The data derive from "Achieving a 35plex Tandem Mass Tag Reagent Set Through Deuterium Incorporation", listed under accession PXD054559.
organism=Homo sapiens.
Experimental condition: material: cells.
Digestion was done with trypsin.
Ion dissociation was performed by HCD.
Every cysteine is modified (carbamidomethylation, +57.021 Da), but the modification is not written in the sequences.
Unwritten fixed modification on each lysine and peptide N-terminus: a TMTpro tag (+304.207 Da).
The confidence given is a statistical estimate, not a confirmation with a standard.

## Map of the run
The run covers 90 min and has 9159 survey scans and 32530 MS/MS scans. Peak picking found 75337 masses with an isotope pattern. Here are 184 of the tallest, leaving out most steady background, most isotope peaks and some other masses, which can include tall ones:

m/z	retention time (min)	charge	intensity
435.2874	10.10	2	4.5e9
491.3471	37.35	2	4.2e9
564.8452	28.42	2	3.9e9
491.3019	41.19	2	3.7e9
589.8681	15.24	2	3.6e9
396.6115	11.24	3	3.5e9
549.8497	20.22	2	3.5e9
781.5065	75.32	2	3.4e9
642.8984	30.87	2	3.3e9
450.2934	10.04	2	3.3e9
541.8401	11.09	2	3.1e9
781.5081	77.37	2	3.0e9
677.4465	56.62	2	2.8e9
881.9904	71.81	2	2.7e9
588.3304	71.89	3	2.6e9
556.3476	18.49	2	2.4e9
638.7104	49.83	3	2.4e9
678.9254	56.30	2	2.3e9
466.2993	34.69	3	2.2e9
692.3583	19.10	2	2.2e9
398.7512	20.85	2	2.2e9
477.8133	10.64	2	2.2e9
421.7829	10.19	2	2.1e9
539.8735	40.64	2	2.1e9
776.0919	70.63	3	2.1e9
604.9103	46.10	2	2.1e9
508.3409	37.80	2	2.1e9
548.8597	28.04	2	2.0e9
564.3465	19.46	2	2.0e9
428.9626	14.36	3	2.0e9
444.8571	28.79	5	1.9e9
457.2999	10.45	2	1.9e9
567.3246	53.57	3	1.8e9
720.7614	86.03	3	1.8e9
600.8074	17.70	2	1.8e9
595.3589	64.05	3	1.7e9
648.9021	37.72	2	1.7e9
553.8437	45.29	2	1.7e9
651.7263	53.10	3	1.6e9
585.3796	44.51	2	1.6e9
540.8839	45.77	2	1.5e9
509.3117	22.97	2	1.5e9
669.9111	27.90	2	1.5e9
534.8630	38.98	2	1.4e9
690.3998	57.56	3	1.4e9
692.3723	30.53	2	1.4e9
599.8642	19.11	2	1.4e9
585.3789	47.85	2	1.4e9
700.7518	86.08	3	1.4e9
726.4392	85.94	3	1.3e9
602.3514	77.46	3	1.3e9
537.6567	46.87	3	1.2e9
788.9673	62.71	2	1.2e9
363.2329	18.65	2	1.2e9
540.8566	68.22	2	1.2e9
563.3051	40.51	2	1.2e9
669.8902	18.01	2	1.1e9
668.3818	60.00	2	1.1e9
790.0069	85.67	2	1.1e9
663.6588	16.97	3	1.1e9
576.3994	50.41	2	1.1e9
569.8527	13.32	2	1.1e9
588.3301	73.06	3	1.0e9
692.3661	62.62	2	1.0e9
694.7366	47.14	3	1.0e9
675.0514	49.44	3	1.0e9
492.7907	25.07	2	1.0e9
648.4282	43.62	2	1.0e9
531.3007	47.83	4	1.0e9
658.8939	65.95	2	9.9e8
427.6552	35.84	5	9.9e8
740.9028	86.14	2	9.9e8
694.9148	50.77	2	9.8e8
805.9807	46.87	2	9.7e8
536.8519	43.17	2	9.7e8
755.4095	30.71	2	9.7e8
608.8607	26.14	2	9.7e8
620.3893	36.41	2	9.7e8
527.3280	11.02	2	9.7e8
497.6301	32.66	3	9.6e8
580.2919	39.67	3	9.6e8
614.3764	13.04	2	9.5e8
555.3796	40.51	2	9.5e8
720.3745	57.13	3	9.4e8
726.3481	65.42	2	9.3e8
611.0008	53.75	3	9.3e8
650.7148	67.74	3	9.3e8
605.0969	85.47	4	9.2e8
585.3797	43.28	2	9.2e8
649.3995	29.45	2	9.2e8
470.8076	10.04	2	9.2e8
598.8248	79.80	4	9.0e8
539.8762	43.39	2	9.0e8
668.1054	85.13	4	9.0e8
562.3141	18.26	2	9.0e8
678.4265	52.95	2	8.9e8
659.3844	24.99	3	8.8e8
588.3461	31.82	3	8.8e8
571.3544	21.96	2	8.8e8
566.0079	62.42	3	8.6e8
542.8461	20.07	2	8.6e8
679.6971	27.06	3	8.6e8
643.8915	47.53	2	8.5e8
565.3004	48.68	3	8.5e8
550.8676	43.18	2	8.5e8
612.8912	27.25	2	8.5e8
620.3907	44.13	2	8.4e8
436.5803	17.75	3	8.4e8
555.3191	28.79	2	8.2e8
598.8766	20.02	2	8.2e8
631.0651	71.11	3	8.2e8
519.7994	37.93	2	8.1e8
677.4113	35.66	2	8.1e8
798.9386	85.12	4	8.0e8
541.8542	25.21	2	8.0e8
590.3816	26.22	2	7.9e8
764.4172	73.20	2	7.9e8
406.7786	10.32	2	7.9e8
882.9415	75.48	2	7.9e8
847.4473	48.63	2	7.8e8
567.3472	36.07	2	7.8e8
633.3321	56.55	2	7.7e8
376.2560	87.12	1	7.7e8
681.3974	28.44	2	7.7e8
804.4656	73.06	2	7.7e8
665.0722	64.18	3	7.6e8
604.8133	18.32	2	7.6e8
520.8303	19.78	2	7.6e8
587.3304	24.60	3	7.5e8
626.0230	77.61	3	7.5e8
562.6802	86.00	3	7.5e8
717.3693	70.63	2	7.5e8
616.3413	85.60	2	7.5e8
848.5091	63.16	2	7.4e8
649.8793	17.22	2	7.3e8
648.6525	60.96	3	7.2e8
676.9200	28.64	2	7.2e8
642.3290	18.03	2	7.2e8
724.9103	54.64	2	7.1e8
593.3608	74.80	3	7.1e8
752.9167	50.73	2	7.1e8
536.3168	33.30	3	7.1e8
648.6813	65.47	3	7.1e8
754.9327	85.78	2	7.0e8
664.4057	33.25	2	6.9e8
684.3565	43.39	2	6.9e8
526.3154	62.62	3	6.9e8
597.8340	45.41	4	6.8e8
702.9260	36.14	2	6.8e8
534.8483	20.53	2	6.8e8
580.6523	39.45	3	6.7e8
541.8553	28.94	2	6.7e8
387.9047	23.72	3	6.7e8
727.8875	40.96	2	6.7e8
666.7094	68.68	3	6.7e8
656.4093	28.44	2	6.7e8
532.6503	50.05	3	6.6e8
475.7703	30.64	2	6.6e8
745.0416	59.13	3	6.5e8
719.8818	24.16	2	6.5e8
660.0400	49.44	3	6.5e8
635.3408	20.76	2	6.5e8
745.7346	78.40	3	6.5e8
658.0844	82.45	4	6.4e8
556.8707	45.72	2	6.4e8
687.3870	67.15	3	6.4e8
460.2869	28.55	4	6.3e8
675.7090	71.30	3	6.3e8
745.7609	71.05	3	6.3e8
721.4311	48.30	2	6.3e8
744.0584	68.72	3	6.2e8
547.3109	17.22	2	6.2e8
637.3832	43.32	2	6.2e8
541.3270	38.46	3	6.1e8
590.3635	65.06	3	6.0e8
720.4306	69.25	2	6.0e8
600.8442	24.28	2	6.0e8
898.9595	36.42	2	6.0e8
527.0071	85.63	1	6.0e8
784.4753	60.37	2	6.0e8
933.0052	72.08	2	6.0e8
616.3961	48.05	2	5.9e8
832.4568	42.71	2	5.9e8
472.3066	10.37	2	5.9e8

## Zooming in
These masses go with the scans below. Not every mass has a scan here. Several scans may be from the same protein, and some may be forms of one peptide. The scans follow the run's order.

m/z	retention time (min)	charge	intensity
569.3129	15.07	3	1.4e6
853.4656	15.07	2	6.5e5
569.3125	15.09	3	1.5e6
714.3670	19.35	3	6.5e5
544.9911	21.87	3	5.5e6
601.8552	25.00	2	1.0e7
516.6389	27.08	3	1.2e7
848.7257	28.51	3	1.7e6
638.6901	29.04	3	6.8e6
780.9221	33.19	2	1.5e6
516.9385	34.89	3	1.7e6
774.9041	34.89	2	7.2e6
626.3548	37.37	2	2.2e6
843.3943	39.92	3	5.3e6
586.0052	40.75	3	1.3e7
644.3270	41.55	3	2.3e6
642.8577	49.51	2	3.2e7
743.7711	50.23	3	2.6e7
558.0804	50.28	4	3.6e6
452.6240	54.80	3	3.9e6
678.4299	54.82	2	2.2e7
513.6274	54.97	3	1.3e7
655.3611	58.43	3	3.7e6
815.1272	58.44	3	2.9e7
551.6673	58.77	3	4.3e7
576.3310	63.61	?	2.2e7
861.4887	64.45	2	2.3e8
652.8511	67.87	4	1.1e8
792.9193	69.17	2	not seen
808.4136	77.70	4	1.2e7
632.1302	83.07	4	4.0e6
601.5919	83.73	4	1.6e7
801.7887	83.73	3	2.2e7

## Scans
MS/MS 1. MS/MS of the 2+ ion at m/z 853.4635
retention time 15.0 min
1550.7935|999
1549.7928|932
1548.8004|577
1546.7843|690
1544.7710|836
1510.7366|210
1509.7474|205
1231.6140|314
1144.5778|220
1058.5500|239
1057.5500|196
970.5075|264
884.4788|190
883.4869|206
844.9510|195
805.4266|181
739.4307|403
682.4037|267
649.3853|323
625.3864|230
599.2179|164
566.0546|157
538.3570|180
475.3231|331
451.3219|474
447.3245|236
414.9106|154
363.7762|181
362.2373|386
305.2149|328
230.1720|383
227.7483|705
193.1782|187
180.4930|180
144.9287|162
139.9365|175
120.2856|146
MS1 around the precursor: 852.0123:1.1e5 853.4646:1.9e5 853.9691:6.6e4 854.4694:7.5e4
Proposed peptide: GLSSSSGSGGSSK (0.99)
Identified fragments:
305.2149 cleaved tag
362.2373 b1
447.3245 a2
451.3219 y1
475.3231 b2
538.3570 y2
625.3864 y3
649.3853 b4
682.4037 y4
739.4307 y5
844.9510 p-NH3²⁺
883.4869 y7
970.5075 y8
1057.5500 y9
1058.5500 y9 M+1
1144.5778 y10
1231.6140 y11

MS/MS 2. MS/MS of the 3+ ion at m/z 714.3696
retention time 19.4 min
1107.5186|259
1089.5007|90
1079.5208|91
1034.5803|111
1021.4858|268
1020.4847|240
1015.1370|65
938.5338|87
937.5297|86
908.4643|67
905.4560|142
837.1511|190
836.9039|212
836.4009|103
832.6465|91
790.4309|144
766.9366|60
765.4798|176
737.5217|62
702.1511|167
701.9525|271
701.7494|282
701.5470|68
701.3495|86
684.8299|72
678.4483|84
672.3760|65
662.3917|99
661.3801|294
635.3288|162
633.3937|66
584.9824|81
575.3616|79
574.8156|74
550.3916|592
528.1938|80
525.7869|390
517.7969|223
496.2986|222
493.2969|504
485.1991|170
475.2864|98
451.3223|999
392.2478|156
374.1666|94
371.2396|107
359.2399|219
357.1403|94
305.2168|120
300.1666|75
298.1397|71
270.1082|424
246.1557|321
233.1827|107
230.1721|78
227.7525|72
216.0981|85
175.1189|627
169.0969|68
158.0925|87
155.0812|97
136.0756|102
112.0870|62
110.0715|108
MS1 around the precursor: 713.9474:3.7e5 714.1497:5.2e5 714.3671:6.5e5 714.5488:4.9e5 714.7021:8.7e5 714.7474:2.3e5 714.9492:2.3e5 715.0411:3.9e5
Proposed peptide: STPAEDDSPGDSQVK (0.99)
Identified fragments:
270.1082 internal-PGD
298.1397 internal-PAE
305.2168 cleaved tag
357.1403 internal-DSPG
392.2478 b1
451.3223 y1
475.2864 b2-H2O
485.1991 internal-PGDSQ
493.2969 b2
517.7969 y7²⁺
528.1938 internal-PAEDD
550.3916 y2
633.3937 a4
661.3801 b4
678.4483 y3
765.4798 y4
790.4309 b5
905.4560 b6
937.5297 y6
938.5338 y6 M+1
1020.4847 b7
1021.4858 b7 M+1
1034.5803 y7
1079.5208 a8
1089.5007 b8-H2O
1107.5186 b8

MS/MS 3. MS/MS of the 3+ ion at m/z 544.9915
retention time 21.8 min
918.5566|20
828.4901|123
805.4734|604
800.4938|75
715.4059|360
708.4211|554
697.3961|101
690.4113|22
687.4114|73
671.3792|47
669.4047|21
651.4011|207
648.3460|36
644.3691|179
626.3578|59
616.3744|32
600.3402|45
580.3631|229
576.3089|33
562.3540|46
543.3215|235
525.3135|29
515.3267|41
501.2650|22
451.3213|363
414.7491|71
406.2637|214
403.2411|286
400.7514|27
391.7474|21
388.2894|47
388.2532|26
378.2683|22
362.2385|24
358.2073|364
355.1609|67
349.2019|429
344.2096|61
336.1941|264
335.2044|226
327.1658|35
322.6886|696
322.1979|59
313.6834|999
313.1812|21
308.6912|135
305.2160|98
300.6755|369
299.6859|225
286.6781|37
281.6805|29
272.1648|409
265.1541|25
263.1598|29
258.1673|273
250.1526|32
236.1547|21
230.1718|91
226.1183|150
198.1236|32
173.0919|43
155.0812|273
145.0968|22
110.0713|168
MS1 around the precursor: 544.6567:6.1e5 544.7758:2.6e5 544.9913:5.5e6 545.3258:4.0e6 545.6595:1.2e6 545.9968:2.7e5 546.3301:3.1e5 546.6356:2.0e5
Proposed peptide: THTALPGAEK (0.99)
Identified fragments:
110.0713 imm. H
145.0968 internal-TA-CO
155.0812 internal-PG
173.0919 internal-TA
226.1183 internal-PGA
263.1598 b2-H2O²⁺
272.1648 b2²⁺
281.6805 y2-H2O²⁺
305.2160 cleaved tag
313.6834 b3-H2O²⁺
322.6886 b3²⁺
349.2019 b4-H2O²⁺
355.1609 internal-PGAE
358.2073 b4²⁺
378.2683 a1
403.2411 y5²⁺
406.2637 b1
414.7491 b5²⁺
451.3213 y1
515.3267 a2
525.3135 b2-H2O
543.3215 b2
562.3540 y2-H2O
580.3631 y2
616.3744 a3
626.3578 b3-H2O
644.3691 b3
651.4011 y3
687.4114 a4
690.4113 y4-H2O
697.3961 b4-H2O
708.4211 y4
715.4059 b4
800.4938 a5
805.4734 y5
828.4901 b5
918.5566 y6

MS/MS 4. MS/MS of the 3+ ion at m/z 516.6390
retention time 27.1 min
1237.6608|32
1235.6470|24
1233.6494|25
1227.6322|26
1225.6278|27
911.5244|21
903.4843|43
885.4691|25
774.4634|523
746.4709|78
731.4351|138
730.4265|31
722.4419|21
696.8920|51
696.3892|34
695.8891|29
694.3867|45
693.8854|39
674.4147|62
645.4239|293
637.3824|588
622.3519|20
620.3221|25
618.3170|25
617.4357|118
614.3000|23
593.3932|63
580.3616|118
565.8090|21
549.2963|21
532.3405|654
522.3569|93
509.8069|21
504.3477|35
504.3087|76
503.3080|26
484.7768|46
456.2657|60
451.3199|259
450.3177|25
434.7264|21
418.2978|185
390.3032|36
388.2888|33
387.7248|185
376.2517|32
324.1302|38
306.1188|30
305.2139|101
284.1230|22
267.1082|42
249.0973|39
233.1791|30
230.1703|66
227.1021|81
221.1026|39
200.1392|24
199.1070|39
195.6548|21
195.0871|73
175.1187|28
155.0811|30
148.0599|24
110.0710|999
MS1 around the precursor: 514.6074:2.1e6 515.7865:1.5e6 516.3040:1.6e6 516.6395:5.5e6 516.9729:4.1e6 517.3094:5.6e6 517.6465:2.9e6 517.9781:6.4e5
Proposed peptide: LNIEHGEK (0.99)
Identified fragments:
110.0710 imm. H
195.0871 internal-HG
249.0973 internal-EH-H2O
267.1082 internal-EH
305.2139 cleaved tag
306.1188 internal-EHG-H2O
324.1302 internal-EHG
387.7248 y4²⁺
390.3032 a1
418.2978 b1
451.3199 y1
456.2657 b5²⁺
484.7768 b6²⁺
504.3477 a2
532.3405 b2
549.2963 b7²⁺
565.8090 y7²⁺
580.3616 y2
617.4357 a3
637.3824 y3
645.4239 b3
746.4709 a4
774.4634 b4
885.4691 y5-H2O
903.4843 y5
911.5244 b5

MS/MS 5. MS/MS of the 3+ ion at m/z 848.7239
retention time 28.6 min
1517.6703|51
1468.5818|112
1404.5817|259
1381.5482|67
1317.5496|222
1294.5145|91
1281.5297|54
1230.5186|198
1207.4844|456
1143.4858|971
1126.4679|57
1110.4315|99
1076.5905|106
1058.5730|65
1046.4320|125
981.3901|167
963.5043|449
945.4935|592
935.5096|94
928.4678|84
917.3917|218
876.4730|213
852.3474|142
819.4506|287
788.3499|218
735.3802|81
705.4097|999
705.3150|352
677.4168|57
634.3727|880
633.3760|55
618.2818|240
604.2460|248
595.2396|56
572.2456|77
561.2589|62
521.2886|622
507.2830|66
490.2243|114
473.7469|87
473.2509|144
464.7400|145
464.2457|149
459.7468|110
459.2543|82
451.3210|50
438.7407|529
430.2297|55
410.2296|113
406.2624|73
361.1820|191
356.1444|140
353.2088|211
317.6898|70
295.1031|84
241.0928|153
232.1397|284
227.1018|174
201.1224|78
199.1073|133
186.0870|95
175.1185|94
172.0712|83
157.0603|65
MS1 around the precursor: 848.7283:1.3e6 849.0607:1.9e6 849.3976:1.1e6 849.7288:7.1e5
Proposed peptide: TDLANGSLSSSPEEM[Oxidation]SGAEEGR (0.99)
Identified fragments:
172.0712 internal-NG
175.1185 y1
186.0870 internal-AN
199.1073 internal-PE-CO
201.1224 internal-SL
227.1018 internal-PE
232.1397 y2
356.1444 internal-PEE
361.1820 y3
406.2624 b1
490.2243 y4
521.2886 b2
561.2589 y5
572.2456 y11-CH4SO²⁺
595.2396 y11-H2O²⁺
604.2460 y11²⁺
618.2818 y6
634.3727 b3
677.4168 a4
705.3150 y7
705.4097 b4
788.3499 y8-CH4SO
819.4506 b5
852.3474 y8
876.4730 b6
917.3917 y9-CH4SO
935.5096 a7
945.4935 b7-H2O
963.5043 b7
981.3901 y9
1046.4320 y10-CH4SO
1058.5730 b8-H2O
1076.5905 b8
1110.4315 y10
1143.4858 y11-CH4SO
1207.4844 y11
1230.5186 y12-CH4SO
1294.5145 y12
1317.5496 y13-CH4SO
1381.5482 y13
1404.5817 y14-CH4SO
1468.5818 y14
1517.6703 y15-CH4SO

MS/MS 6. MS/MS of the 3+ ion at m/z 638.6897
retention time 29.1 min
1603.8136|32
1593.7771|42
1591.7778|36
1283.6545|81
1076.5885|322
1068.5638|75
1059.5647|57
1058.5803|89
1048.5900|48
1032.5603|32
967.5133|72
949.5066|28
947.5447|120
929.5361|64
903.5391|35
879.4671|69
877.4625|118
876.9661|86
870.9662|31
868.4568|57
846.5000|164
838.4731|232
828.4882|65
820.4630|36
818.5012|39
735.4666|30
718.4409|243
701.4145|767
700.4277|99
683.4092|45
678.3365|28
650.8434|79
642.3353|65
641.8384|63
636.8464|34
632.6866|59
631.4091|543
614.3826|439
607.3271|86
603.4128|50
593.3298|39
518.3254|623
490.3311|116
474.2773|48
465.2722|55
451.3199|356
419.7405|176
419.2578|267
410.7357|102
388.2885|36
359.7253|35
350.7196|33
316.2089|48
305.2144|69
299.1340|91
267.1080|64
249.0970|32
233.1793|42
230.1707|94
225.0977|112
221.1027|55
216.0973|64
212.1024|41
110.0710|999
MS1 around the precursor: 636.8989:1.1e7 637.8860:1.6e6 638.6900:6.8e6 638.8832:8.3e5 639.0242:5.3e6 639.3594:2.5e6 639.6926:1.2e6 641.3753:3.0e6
Proposed peptide: NVISQTEHSYK (0.99)
Identified fragments:
110.0710 imm. H
216.0973 internal-SQ
225.0977 internal-HS
249.0970 internal-EH-H2O
267.1080 internal-EH
305.2144 cleaved tag
410.7357 y4-H2O²⁺
419.2578 b1
419.7405 y4²⁺
451.3199 y1
490.3311 a2
518.3254 b2
603.4128 a3
607.3271 b8²⁺
614.3826 y2
631.4091 b3
632.6866 p-H2O³⁺
641.8384 b9-H2O²⁺
642.3353 y8²⁺
650.8434 b9²⁺
683.4092 y3-H2O
700.4277 b4-H2O
701.4145 y3
718.4409 b4
818.5012 a5
820.4630 y4-H2O
828.4882 b5-H2O
838.4731 y4
846.5000 b5
929.5361 b6-H2O
947.5447 b6
949.5066 y5-H2O
967.5133 y5
1048.5900 a7
1058.5803 b7-H2O
1059.5647 b7-NH3
1068.5638 y6
1076.5885 b7
1283.6545 y8

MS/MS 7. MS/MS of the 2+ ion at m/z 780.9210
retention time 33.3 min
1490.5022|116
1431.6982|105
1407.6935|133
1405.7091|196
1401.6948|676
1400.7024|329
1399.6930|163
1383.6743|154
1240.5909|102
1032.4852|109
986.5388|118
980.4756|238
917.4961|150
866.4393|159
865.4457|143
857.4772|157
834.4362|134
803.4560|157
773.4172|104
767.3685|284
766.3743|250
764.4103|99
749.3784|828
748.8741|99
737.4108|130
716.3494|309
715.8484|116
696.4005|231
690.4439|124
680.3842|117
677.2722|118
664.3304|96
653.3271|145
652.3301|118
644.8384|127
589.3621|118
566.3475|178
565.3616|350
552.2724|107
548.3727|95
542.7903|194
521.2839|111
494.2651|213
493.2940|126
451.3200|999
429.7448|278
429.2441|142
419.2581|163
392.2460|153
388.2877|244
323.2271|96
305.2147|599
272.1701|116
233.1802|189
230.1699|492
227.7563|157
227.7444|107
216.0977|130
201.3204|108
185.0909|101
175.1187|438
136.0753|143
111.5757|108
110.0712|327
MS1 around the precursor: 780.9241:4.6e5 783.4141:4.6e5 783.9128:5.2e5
Proposed peptide: SEMNVNMK (0.95)
Identified fragments:
305.2147 cleaved tag
392.2460 b1
451.3200 y1
493.2940 a2
521.2839 b2
652.3301 b3
696.4005 y3
766.3743 b4
865.4457 b5

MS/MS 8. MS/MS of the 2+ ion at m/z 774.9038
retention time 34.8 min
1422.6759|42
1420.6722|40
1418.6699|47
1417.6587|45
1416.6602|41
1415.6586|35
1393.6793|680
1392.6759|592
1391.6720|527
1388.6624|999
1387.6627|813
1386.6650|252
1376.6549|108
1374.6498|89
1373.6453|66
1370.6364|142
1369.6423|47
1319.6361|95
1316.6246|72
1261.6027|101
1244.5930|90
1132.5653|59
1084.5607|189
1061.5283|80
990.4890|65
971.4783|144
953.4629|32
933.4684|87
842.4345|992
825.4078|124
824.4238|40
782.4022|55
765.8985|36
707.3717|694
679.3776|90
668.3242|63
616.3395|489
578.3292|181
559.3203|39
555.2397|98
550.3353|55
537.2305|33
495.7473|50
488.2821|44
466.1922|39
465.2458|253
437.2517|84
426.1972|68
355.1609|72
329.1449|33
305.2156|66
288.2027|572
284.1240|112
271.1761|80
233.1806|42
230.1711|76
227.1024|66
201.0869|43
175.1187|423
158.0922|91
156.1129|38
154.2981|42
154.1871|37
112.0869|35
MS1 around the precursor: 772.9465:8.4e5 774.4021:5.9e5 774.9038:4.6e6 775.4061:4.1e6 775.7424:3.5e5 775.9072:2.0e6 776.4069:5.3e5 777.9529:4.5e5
Proposed peptide: CLEPEGAAELR (0.99)
Identified fragments:
112.0869 imm. R-NH3
158.0922 y1-NH3
175.1187 y1
201.0869 internal-AE
227.1024 internal-EP
271.1761 y2-NH3
284.1240 internal-PEG
288.2027 y2
305.2156 cleaved tag
329.1449 internal-EGAA
355.1609 internal-PEGA
426.1972 internal-PEGAA
437.2517 a1
465.2458 b1
488.2821 y4
550.3353 a2
555.2397 internal-PEGAAE
559.3203 y5
578.3292 b2
616.3395 y6
679.3776 a3
707.3717 b3
765.8985 p-H2O²⁺
824.4238 y8-H2O
825.4078 y8-NH3
842.4345 y8
933.4684 b5
953.4629 y9-H2O
971.4783 y9
990.4890 b6
1061.5283 b7
1084.5607 y10
1132.5653 b8
1261.6027 b9

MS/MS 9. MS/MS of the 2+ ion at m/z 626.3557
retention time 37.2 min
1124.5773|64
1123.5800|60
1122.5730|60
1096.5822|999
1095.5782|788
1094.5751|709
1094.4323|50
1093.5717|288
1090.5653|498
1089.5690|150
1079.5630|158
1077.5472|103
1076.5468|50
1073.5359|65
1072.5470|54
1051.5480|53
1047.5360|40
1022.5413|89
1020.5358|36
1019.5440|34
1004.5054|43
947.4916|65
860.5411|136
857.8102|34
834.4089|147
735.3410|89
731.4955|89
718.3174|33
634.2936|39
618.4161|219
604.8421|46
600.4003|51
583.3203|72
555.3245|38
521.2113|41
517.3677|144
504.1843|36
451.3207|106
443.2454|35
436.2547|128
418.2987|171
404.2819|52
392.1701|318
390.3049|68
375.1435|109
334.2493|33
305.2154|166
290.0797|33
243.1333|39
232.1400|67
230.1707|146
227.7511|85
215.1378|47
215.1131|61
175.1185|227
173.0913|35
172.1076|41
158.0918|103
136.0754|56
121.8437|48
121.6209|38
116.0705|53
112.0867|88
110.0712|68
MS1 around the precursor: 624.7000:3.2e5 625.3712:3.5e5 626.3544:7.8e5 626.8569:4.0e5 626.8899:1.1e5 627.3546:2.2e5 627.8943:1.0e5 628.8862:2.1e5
Proposed peptide: LVTIECGR (0.99)
Identified fragments:
112.0867 imm. R-NH3
158.0918 y1-NH3
175.1185 y1
215.1131 y2-NH3
232.1400 y2
305.2154 cleaved tag
375.1435 y3-NH3
390.3049 a1
392.1701 y3
418.2987 b1
443.2454 internal-VTIE
504.1843 y4-NH3
517.3677 b2
521.2113 y4
600.4003 b3-H2O
618.4161 b3
634.2936 y5
718.3174 y6-NH3
731.4955 b4
735.3410 y6
834.4089 y7
860.5411 b5

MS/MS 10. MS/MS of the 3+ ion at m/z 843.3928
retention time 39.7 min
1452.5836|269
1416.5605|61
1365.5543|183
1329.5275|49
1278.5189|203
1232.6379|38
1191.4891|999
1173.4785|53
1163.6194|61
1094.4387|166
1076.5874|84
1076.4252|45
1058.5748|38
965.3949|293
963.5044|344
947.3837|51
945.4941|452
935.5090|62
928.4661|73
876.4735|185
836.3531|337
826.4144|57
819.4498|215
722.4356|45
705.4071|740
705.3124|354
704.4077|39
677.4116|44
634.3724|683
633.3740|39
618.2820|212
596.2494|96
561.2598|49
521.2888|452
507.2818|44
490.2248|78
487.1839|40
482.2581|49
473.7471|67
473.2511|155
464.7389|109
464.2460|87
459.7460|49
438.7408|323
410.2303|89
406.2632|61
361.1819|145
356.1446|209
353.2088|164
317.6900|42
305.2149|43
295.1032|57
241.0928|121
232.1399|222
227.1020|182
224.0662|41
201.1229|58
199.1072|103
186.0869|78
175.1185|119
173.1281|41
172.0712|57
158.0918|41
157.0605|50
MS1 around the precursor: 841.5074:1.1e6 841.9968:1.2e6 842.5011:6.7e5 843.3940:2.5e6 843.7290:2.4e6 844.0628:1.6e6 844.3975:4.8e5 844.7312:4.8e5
Against scan 5, this peptide measures about 15.99 Da lighter. The peaks in common include scan 5's b8, y1, y2, y3, y4, y5, y6 and y7. Moved by the same mass, divided by the ion's charge: scan 5's y8 to 836.3531, y9 to 965.3949, y10 to 1094.4387, y11 to 1191.4891, y11²⁺ to 596.2494.
Proposed peptide: TDLANGSLSSSPEEMSGAEEGR (0.99)
Identified fragments:
158.0918 y1-NH3
172.0712 internal-NG
173.1281 internal-SL-CO
175.1185 y1
186.0869 internal-AN
199.1072 internal-PE-CO
201.1229 internal-SL
227.1020 internal-PE
232.1399 y2
305.2149 cleaved tag
356.1446 internal-PEE
361.1819 y3
406.2632 b1
487.1839 internal-PEEM
490.2248 y4
521.2888 b2
561.2598 y5
596.2494 y11²⁺
618.2820 y6
634.3724 b3
677.4116 a4
705.3124 y7
705.4071 b4
819.4498 b5
836.3531 y8
876.4735 b6
935.5090 a7
945.4941 b7-H2O
947.3837 y9-H2O
963.5044 b7
965.3949 y9
1058.5748 b8-H2O
1076.4252 y10-H2O
1076.5874 b8
1094.4387 y10
1163.6194 b9
1173.4785 y11-H2O
1191.4891 y11
1232.6379 b10-H2O
1278.5189 y12
1365.5543 y13
1452.5836 y14

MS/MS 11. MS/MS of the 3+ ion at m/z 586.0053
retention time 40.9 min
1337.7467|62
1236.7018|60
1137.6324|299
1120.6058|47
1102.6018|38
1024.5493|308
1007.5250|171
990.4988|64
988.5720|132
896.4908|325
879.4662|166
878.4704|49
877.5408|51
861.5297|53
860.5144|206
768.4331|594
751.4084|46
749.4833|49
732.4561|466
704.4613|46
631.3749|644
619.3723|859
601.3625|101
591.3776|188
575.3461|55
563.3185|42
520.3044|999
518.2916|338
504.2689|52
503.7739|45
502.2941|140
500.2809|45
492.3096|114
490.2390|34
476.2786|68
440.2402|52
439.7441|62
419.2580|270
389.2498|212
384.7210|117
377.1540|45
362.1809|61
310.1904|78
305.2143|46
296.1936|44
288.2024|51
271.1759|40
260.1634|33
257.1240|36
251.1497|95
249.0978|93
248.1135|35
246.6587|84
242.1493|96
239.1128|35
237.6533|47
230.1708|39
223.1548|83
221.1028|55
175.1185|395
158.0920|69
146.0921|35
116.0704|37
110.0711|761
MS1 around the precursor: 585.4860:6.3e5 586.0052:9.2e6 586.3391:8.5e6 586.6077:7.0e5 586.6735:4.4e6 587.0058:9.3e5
Proposed peptide: NTVLQQHLETLR (0.99)
Identified fragments:
110.0711 imm. H
158.0920 y1-NH3
175.1185 y1
223.1548 internal-HL-CO
242.1493 internal-LQ
251.1497 internal-HL
257.1240 internal-QQ
271.1759 y2-NH3
288.2024 y2
305.2143 cleaved tag
384.7210 y6²⁺
389.2498 y3
419.2580 b1
439.7441 y7-H2O²⁺
440.2402 y7-NH3²⁺
492.3096 a2
500.2809 y4-H2O
502.2941 b2-H2O
503.7739 y8-H2O²⁺
504.2689 y8-NH3²⁺
518.2916 y4
520.3044 b2
563.3185 b7²⁺
591.3776 a3
601.3625 b3-H2O
619.3723 b3
631.3749 y5
704.4613 a4
732.4561 b4
751.4084 y6-NH3
768.4331 y6
860.5144 b5
879.4662 y7-NH3
896.4908 y7
988.5720 b6
1007.5250 y8-NH3
1024.5493 y8
1120.6058 y9-NH3
1137.6324 y9
1236.7018 y10
1337.7467 y11

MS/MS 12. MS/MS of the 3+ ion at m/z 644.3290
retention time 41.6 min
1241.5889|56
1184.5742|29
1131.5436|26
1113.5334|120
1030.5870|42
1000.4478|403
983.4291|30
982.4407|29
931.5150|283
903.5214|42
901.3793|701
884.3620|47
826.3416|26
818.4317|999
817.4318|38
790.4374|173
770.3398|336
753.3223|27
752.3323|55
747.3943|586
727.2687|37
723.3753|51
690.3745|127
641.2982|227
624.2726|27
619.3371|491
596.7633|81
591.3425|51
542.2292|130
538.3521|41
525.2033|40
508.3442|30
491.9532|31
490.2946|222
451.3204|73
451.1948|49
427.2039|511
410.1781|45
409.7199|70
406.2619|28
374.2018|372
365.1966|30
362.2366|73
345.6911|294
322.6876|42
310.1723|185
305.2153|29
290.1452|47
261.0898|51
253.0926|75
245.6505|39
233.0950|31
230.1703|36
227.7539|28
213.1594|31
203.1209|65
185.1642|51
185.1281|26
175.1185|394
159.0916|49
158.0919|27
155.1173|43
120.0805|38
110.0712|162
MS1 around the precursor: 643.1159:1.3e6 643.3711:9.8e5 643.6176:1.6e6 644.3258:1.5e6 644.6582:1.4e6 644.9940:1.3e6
Proposed peptide: GQEAGALVMEVDHDR (0.90)
Identified fragments:
110.0712 imm. H
158.0919 y1-NH3
175.1185 y1
185.1281 internal-AL
185.1642 internal-LV-CO
213.1594 internal-LV
233.0950 internal-ME-CO
253.0926 internal-DH
261.0898 internal-ME
290.1452 y2
305.2153 cleaved tag
362.2366 b1
410.1781 y3-NH3
427.2039 y3
451.1948 y7²⁺
490.2946 b2
525.2033 y4-NH3
542.2292 y4
591.3425 a3
619.3371 b3
624.2726 y5-NH3
641.2982 y5
690.3745 b4
747.3943 b5
752.3323 y6-H2O
753.3223 y6-NH3
770.3398 y6
790.4374 a6
818.4317 b6
884.3620 y7-NH3
901.3793 y7
903.5214 a7
931.5150 b7
982.4407 y8-H2O
983.4291 y8-NH3
1000.4478 y8
1030.5870 b8
1113.5334 y9
1184.5742 y10
1241.5889 y11

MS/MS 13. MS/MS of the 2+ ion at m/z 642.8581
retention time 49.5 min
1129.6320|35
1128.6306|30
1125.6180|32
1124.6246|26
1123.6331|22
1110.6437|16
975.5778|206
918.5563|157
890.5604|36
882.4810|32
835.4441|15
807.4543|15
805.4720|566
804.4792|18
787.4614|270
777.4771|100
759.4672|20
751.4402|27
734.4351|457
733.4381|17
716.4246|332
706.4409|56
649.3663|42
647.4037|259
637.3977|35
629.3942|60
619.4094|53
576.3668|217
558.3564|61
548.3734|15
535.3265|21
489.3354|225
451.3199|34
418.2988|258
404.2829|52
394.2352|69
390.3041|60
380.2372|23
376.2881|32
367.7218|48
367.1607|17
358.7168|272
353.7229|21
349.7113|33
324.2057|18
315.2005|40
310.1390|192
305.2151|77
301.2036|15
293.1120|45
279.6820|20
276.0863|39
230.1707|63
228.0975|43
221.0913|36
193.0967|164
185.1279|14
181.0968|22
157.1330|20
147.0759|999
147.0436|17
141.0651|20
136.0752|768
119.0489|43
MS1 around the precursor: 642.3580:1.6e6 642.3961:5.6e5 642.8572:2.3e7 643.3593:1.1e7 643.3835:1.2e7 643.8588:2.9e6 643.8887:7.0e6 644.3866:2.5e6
Proposed peptide: LASASALGYQ (0.99)
Identified fragments:
136.0752 imm. Y
147.0759 y1
157.1330 internal-AL-CO
185.1279 internal-AL
193.0967 internal-GY-CO
221.0913 internal-GY
293.1120 y2-NH3
305.2151 cleaved tag
310.1390 y2
367.1607 y3
390.3041 a1
418.2988 b1
489.3354 b2
548.3734 a3
558.3564 b3-H2O
576.3668 b3
619.4094 a4
629.3942 b4-H2O
647.4037 b4
706.4409 a5
716.4246 b5-H2O
734.4351 b5
777.4771 a6
787.4614 b6-H2O
805.4720 b6
890.5604 a7
918.5563 b7
975.5778 b8

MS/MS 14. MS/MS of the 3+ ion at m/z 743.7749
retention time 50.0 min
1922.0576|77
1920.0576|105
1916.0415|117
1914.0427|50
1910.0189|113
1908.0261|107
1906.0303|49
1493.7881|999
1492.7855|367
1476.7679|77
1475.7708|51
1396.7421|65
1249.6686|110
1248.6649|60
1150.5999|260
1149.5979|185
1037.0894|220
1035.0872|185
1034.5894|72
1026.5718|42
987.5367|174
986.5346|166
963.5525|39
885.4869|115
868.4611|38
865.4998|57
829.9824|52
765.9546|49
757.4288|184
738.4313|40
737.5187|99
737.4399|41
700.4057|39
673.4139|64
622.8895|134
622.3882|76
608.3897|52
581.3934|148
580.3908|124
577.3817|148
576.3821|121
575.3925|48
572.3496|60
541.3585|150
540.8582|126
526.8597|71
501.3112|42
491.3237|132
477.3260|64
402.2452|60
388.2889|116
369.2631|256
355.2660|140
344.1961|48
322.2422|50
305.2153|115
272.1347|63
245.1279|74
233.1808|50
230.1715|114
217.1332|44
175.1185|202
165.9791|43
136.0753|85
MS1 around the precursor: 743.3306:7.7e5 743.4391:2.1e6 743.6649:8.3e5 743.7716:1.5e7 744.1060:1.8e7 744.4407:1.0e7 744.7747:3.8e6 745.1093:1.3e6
Proposed peptide: KPFVYTQGQAVLNR (0.99)
Identified fragments:
136.0753 imm. Y
175.1185 y1
272.1347 y2-NH3
305.2153 cleaved tag
344.1961 internal-PFV
369.2631 b1²⁺
402.2452 y3
491.3237 b3²⁺
501.3112 y4
540.8582 b4²⁺
541.3585 b4²⁺ M+1
572.3496 y5
622.3882 b5²⁺
700.4057 y6
737.5187 b1
757.4288 y7
868.4611 y8-NH3
885.4869 y8
986.5346 y9
987.5367 y9 M+1
1149.5979 y10
1150.5999 y10 M+1
1248.6649 y11
1475.7708 y13-NH3
1476.7679 y13-NH3 M+1
1492.7855 y13

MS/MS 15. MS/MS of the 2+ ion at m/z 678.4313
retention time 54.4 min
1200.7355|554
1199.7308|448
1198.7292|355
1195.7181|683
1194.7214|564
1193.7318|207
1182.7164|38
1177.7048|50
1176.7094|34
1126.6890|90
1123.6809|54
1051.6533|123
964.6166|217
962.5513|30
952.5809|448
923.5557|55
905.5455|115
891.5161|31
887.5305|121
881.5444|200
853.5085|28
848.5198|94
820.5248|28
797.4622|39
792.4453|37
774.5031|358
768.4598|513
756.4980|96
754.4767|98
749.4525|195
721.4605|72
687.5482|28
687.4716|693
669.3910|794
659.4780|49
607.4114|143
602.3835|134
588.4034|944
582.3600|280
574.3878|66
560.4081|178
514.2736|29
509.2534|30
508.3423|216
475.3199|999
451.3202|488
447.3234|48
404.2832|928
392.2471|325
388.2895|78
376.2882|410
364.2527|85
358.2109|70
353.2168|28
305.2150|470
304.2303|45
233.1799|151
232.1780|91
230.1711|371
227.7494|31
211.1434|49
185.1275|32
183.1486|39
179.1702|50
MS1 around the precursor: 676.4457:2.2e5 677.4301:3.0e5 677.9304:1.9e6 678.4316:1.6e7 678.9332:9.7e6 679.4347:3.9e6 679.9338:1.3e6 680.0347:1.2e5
Proposed peptide: VAIVSMK (0.99)
Identified fragments:
185.1275 internal-AI
305.2150 cleaved tag
376.2882 a1
404.2832 b1
447.3234 a2
451.3202 y1
475.3199 b2
560.4081 a3
582.3600 y2
588.4034 b3
659.4780 a4
669.3910 y3
687.4716 b4
756.4980 b5-H2O
768.4598 y4
774.5031 b5
881.5444 y5
887.5305 b6-H2O
905.5455 b6
952.5809 y6

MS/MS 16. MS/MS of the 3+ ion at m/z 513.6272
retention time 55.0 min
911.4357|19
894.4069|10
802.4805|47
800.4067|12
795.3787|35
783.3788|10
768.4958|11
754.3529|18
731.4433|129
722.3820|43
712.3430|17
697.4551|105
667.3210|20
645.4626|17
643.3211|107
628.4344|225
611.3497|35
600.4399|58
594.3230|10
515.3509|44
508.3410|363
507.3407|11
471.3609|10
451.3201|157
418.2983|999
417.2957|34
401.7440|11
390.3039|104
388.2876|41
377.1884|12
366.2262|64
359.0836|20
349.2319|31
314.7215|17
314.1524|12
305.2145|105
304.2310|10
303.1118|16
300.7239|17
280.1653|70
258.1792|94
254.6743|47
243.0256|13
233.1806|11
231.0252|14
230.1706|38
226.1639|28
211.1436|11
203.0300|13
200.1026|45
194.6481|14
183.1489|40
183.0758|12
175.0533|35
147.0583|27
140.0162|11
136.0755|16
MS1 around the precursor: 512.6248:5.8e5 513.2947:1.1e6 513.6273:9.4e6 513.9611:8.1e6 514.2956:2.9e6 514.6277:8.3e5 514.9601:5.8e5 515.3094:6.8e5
Proposed peptide: none found

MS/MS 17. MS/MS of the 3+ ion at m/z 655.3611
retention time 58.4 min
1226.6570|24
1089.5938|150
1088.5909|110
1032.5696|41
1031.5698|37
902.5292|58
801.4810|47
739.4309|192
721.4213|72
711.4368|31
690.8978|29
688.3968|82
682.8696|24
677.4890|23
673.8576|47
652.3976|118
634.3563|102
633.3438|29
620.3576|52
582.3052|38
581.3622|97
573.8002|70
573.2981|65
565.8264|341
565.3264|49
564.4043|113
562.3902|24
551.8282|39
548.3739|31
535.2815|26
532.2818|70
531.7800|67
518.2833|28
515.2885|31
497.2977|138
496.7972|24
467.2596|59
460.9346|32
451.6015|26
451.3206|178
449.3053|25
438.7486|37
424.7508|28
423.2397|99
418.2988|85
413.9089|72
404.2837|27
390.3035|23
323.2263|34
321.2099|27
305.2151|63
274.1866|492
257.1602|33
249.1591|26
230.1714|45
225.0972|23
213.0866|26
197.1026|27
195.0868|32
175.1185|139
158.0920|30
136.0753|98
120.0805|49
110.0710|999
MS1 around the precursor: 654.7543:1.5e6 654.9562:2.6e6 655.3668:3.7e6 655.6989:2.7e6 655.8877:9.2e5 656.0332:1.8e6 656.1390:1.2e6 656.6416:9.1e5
Proposed peptide: LYASHGETISVLDVR (0.99)
Identified fragments:
110.0710 imm. H
136.0753 imm. Y
158.0920 y1-NH3
175.1185 y1
195.0868 internal-HG
197.1026 internal-SH-CO
225.0972 internal-SH
257.1602 y2-NH3
274.1866 y2
305.2151 cleaved tag
390.3035 a1
418.2988 b1
438.7486 b5²⁺
467.2596 b6²⁺
531.7800 b7²⁺
532.2818 b7²⁺ M+1
573.2981 b8-H2O²⁺
573.8002 b8-H2O²⁺ M+1
581.3622 b2
582.3052 b8²⁺
652.3976 b3
688.3968 y6
711.4368 a4
721.4213 b4-H2O
739.4309 b4
801.4810 y7
902.5292 y8
1031.5698 y9
1032.5696 y9 M+1
1088.5909 y10

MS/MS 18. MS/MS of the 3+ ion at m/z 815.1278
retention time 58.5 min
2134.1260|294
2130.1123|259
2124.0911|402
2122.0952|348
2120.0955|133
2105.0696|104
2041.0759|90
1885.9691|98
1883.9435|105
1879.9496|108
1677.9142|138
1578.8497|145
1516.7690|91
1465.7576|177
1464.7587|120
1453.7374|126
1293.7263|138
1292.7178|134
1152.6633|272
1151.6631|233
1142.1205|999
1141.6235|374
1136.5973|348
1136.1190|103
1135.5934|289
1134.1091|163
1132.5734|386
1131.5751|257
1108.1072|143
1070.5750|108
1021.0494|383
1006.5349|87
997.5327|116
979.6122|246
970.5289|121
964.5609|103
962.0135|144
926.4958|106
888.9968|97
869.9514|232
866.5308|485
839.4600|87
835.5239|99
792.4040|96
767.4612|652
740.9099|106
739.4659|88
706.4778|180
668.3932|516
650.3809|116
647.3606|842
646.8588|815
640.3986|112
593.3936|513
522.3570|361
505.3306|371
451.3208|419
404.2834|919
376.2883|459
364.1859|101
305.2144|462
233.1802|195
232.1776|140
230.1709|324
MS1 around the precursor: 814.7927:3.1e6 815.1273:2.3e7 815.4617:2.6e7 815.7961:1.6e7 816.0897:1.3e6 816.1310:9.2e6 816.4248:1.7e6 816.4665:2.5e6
Proposed peptide: VTYVVIGDGRDEEIAAK (0.99)
Identified fragments:
305.2144 cleaved tag
364.1859 internal-TYV
376.2883 a1
404.2834 b1
451.3208 y1
505.3306 b2
522.3570 y2
593.3936 y3
640.3986 a3
646.8588 y9²⁺
647.3606 y9²⁺ M+1
650.3809 b3-H2O
668.3932 b3
706.4778 y4
739.4659 a4
767.4612 b4
835.5239 y5
866.5308 b5
964.5609 y6
979.6122 b6
1151.6631 b8
1152.6633 b8 M+1
1292.7178 y9
1293.7263 y9 M+1
1464.7587 y11
1465.7576 y11 M+1

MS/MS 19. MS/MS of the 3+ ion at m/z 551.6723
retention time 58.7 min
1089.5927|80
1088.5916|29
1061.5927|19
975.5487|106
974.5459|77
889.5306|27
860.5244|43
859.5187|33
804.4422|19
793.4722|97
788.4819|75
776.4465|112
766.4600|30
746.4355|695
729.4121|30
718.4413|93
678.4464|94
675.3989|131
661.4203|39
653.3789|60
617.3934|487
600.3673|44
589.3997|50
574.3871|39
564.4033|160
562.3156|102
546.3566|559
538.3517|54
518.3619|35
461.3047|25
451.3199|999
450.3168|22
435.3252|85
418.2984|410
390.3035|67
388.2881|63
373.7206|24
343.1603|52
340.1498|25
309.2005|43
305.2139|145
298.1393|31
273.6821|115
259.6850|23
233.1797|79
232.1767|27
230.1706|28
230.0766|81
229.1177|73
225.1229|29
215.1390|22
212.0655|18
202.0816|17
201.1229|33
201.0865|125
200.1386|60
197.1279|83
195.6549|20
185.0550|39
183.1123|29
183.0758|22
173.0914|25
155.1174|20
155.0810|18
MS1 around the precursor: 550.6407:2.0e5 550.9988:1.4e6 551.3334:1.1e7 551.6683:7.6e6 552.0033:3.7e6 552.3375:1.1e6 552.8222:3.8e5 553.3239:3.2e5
Proposed peptide: LQAEIDNIK at M+1 (0.90)
Identified fragments:
173.0914 internal-AE-CO
183.0758 internal-AE-H2O
201.0865 internal-AE
201.1229 internal-ID-CO
202.0816 internal-DN-CO
229.1177 internal-ID
230.0766 internal-DN
305.2139 cleaved tag
343.1603 internal-IDN
390.3035 a1
418.2984 b1
451.3199 y1
518.3619 a2
546.3566 b2
564.4033 y2
589.3997 a3
600.3673 b3-NH3
617.3934 b3
661.4203 y3-NH3
678.4464 y3
718.4413 a4
729.4121 b4-NH3
746.4355 b4
776.4465 y4-NH3
793.4722 y4
859.5187 b5
860.5244 b5 M+1
889.5306 y5-NH3
974.5459 b6
975.5487 b6 M+1
1088.5916 b7
1089.5927 b7 M+1
Likely interfering peptide: QEIIVLDSK, charge 3, m/z 551.67; its peaks: y2 538.3517, b2 562.3156, y3 653.3789, b3 675.3989, y4 766.4600, b4 788.4819

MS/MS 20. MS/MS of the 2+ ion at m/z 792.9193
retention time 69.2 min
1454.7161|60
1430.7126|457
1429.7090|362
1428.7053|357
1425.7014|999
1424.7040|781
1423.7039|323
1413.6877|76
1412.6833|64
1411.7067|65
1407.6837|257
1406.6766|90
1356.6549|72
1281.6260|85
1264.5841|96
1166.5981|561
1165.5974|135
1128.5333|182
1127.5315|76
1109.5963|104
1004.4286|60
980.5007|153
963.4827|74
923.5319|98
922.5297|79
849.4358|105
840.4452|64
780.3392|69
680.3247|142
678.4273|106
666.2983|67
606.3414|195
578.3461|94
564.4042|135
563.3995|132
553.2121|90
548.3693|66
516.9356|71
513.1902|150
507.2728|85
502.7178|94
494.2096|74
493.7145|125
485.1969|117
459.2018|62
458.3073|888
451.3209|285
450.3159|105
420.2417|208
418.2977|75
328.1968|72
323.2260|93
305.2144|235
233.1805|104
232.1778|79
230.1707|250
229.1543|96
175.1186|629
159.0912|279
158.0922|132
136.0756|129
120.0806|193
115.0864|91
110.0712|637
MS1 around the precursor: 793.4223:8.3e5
Proposed peptide: DSVWGYDLGLR (0.99)
Identified fragments:
136.0756 imm. Y
158.0922 y1-NH3
159.0912 imm. W
175.1186 y1
305.2144 cleaved tag
328.1968 y3-NH3
420.2417 b1
458.3073 y4
507.2728 b2
578.3461 a3
606.3414 b3
849.4358 b5
1127.5315 b7
1165.5974 y10

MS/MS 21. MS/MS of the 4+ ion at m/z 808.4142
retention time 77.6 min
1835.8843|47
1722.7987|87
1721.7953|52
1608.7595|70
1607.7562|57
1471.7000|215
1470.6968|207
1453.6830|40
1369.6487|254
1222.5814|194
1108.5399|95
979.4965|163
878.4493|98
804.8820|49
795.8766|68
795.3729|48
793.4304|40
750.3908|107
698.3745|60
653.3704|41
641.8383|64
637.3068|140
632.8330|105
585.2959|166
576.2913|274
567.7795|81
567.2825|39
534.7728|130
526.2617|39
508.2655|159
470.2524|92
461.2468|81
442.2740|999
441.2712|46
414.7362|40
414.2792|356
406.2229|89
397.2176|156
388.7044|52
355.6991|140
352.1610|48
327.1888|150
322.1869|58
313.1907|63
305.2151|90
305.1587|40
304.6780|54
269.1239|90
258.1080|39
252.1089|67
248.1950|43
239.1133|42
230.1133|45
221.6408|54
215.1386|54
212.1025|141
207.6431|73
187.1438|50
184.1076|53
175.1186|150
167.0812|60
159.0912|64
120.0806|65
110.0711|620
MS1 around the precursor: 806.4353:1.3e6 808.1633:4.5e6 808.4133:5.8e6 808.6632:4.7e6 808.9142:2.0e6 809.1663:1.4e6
Proposed peptide: HPNGTQETILLNHTFNETQIEWFR at M+1 (0.85)
Identified fragments:
110.0711 imm. H
120.0806 imm. F
159.0912 imm. W
175.1186 y1
184.1076 internal-PN-CO
187.1438 internal-TI-CO
212.1025 internal-PN
215.1386 internal-TI
221.6408 b1²⁺
230.1133 internal-TQ
239.1133 internal-HT
252.1089 internal-NH
258.1080 internal-QE
269.1239 internal-PNG
305.1587 y2-NH3
305.2151 cleaved tag
322.1869 y2
327.1888 b3²⁺
355.6991 b4²⁺
397.2176 b5-H2O²⁺
406.2229 b5²⁺
414.2792 a1
442.2740 b1
461.2468 b6-H2O²⁺
470.2524 b6²⁺
508.2655 y3
526.2617 b7-NH3²⁺
534.7728 b7²⁺
576.2913 b8-H2O²⁺
585.2959 b8²⁺
632.8330 b9-H2O²⁺
637.3068 y4
641.8383 b9²⁺
653.3704 b3
698.3745 b10²⁺
750.3908 y5
793.4304 b5-H2O
795.3729 y12-H2O²⁺
795.8766 y12-NH3²⁺
878.4493 y6
979.4965 y7
1108.5399 y8
1222.5814 y9
1369.6487 y10
1453.6830 y11-NH3
1470.6968 y11
1471.7000 y11 M+1
1607.7562 y12
1608.7595 y12 M+1
1721.7953 y13
1722.7987 y13 M+1

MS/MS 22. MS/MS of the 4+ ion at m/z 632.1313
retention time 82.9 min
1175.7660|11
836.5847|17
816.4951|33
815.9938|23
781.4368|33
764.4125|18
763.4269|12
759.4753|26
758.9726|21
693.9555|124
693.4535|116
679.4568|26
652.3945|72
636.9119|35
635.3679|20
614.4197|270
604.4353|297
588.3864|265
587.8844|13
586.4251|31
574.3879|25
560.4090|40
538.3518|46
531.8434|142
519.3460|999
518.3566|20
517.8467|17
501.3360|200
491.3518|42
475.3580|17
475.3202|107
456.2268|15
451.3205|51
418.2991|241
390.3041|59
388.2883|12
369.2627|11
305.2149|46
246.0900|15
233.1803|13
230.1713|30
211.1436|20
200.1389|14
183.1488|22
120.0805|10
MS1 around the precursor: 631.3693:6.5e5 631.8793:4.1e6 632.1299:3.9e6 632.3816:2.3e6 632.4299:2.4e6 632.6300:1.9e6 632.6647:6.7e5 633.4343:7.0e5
Proposed peptide: KVPELPLMNLENSK at M+1 (0.99)
Identified fragments:
305.2149 cleaved tag
369.2627 b1²⁺
451.3205 y1
456.2268 internal-PLMN
531.8434 b4²⁺
538.3518 y2
588.3864 b5²⁺
635.3679 y3-NH3
636.9119 b6²⁺
652.3945 y3
693.4535 b7²⁺
693.9555 b7²⁺ M+1
758.9726 b8²⁺
759.4753 b8²⁺ M+1
763.4269 y4-H2O
764.4125 y4-NH3
781.4368 y4
815.9938 b9²⁺
816.4951 b9²⁺ M+1
836.5847 b2
1175.7660 b5

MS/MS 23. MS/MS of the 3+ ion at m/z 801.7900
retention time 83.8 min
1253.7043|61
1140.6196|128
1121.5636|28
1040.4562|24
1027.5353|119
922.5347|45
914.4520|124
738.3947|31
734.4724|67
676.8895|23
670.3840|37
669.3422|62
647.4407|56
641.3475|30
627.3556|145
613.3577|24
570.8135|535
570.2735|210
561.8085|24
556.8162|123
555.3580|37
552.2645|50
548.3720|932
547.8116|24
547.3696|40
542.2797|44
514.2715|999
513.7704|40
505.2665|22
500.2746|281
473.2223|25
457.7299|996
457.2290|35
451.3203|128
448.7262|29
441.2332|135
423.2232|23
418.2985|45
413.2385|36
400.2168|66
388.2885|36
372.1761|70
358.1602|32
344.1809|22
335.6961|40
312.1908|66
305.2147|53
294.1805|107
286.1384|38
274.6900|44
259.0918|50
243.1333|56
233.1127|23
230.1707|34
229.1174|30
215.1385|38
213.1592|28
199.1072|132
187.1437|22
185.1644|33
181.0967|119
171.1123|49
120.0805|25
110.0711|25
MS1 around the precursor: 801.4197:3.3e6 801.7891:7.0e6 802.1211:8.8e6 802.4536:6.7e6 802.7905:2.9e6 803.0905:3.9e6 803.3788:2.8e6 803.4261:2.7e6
Proposed peptide: LHDEDLLLVEGMSVPK (0.99)
Identified fragments:
110.0711 imm. H
185.1644 internal-LV-CO
213.1592 internal-LV
229.1174 internal-DL
274.6900 y2²⁺
286.1384 internal-VEG
305.2147 cleaved tag
335.6961 b3²⁺
358.1602 internal-EDL
400.2168 b4²⁺
418.2985 b1
448.7262 b5-H2O²⁺
451.3203 y1
457.7299 b5²⁺
505.2665 b6-H2O²⁺
514.2715 b6²⁺
548.3720 y2
555.3580 b2
561.8085 b7-H2O²⁺
570.8135 b7²⁺
627.3556 b8²⁺
647.4407 y3
670.3840 b3
676.8895 b9²⁺
734.4724 y4
914.4520 b5
922.5347 y6
1027.5353 b6
1140.6196 b7
1253.7043 b8

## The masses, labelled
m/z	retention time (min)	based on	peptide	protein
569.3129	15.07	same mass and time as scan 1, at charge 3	GLSSSSGSGGSSK	SH3BP5
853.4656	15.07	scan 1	GLSSSSGSGGSSK	SH3BP5
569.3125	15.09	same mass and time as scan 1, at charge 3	GLSSSSGSGGSSK	SH3BP5
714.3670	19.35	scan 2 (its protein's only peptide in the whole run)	STPAEDDSPGDSQVK	LIMA1 (rests on one peptide)
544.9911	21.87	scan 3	THTALPGAEK	ZNF703
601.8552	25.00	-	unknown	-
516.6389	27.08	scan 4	LNIEHGEK	WDR53
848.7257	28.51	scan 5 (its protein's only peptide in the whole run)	TDLANGSLSSSPEEM[Oxidation]SGAEEGR	DCAF8 (rests on one peptide)
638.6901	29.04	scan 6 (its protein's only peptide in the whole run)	NVISQTEHSYK	EXTL3 (rests on one peptide)
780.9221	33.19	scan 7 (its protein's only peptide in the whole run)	SEMNVNMK	MET (rests on one peptide)
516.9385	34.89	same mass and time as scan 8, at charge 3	CLEPEGAAELR	RNPEP
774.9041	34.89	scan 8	CLEPEGAAELR	RNPEP
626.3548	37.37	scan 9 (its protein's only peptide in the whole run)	LVTIECGR	PRKCI (rests on one peptide)
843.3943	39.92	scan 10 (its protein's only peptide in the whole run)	TDLANGSLSSSPEEMSGAEEGR	DCAF8 (rests on one peptide)
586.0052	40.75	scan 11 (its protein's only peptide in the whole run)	NTVLQQHLETLR	HMG20A (rests on one peptide)
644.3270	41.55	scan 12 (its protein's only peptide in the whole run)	GQEAGALVMEVDHDR	ANKRD13D (rests on one peptide)
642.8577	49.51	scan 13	LASASALGYQ	ZNF703
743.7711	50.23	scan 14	KPFVYTQGQAVLNR	RNPEP
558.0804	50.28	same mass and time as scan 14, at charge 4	KPFVYTQGQAVLNR	RNPEP
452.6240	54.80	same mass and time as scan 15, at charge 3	VAIVSMK	GNE
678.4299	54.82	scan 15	VAIVSMK	GNE
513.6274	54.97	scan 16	unknown	-
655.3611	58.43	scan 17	LYASHGETISVLDVR	WDR53
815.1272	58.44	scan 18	VTYVVIGDGRDEEIAAK	EYA3
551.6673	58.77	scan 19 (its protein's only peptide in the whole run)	LQAEIDNIK at M+1	KRT7 (or a close relative) (rests on one peptide)
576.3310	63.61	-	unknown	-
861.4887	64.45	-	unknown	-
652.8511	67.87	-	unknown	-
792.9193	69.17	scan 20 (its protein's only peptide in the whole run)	DSVWGYDLGLR	MYORG (rests on one peptide)
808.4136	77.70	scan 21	HPNGTQETILLNHTFNETQIEWFR at M+1	ACO2
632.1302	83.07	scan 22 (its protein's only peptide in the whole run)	KVPELPLMNLENSK at M+1	ICE2 (rests on one peptide)
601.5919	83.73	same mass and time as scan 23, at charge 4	LHDEDLLLVEGMSVPK	GNE
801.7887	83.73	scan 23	LHDEDLLLVEGMSVPK	GNE

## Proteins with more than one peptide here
- Scans 3 and 13: 2 peptides of Zinc finger protein 703 (ZNF703, Q9H7S9). These scans cover residues 483-492 and 581-590 of its 590 residues.
- Scans 4 and 17: 2 peptides of WD repeat-containing protein 53 (WDR53, Q7Z5U6). These scans cover residues 67-81 and 319-326 of its 358 residues.
- Scans 8 and 14: 2 peptides of Aminopeptidase B (RNPEP, Q9H4A4). These scans cover residues 69-79 and 163-176 of its 650 residues.
- Scans 15 and 23: 2 peptides of Bifunctional UDP-N-acetylglucosamine 2-epimerase/N-acetylmannosamine kinase (GNE, Q9Y223). These scans cover residues 421-427 and 603-618 of its 722 residues.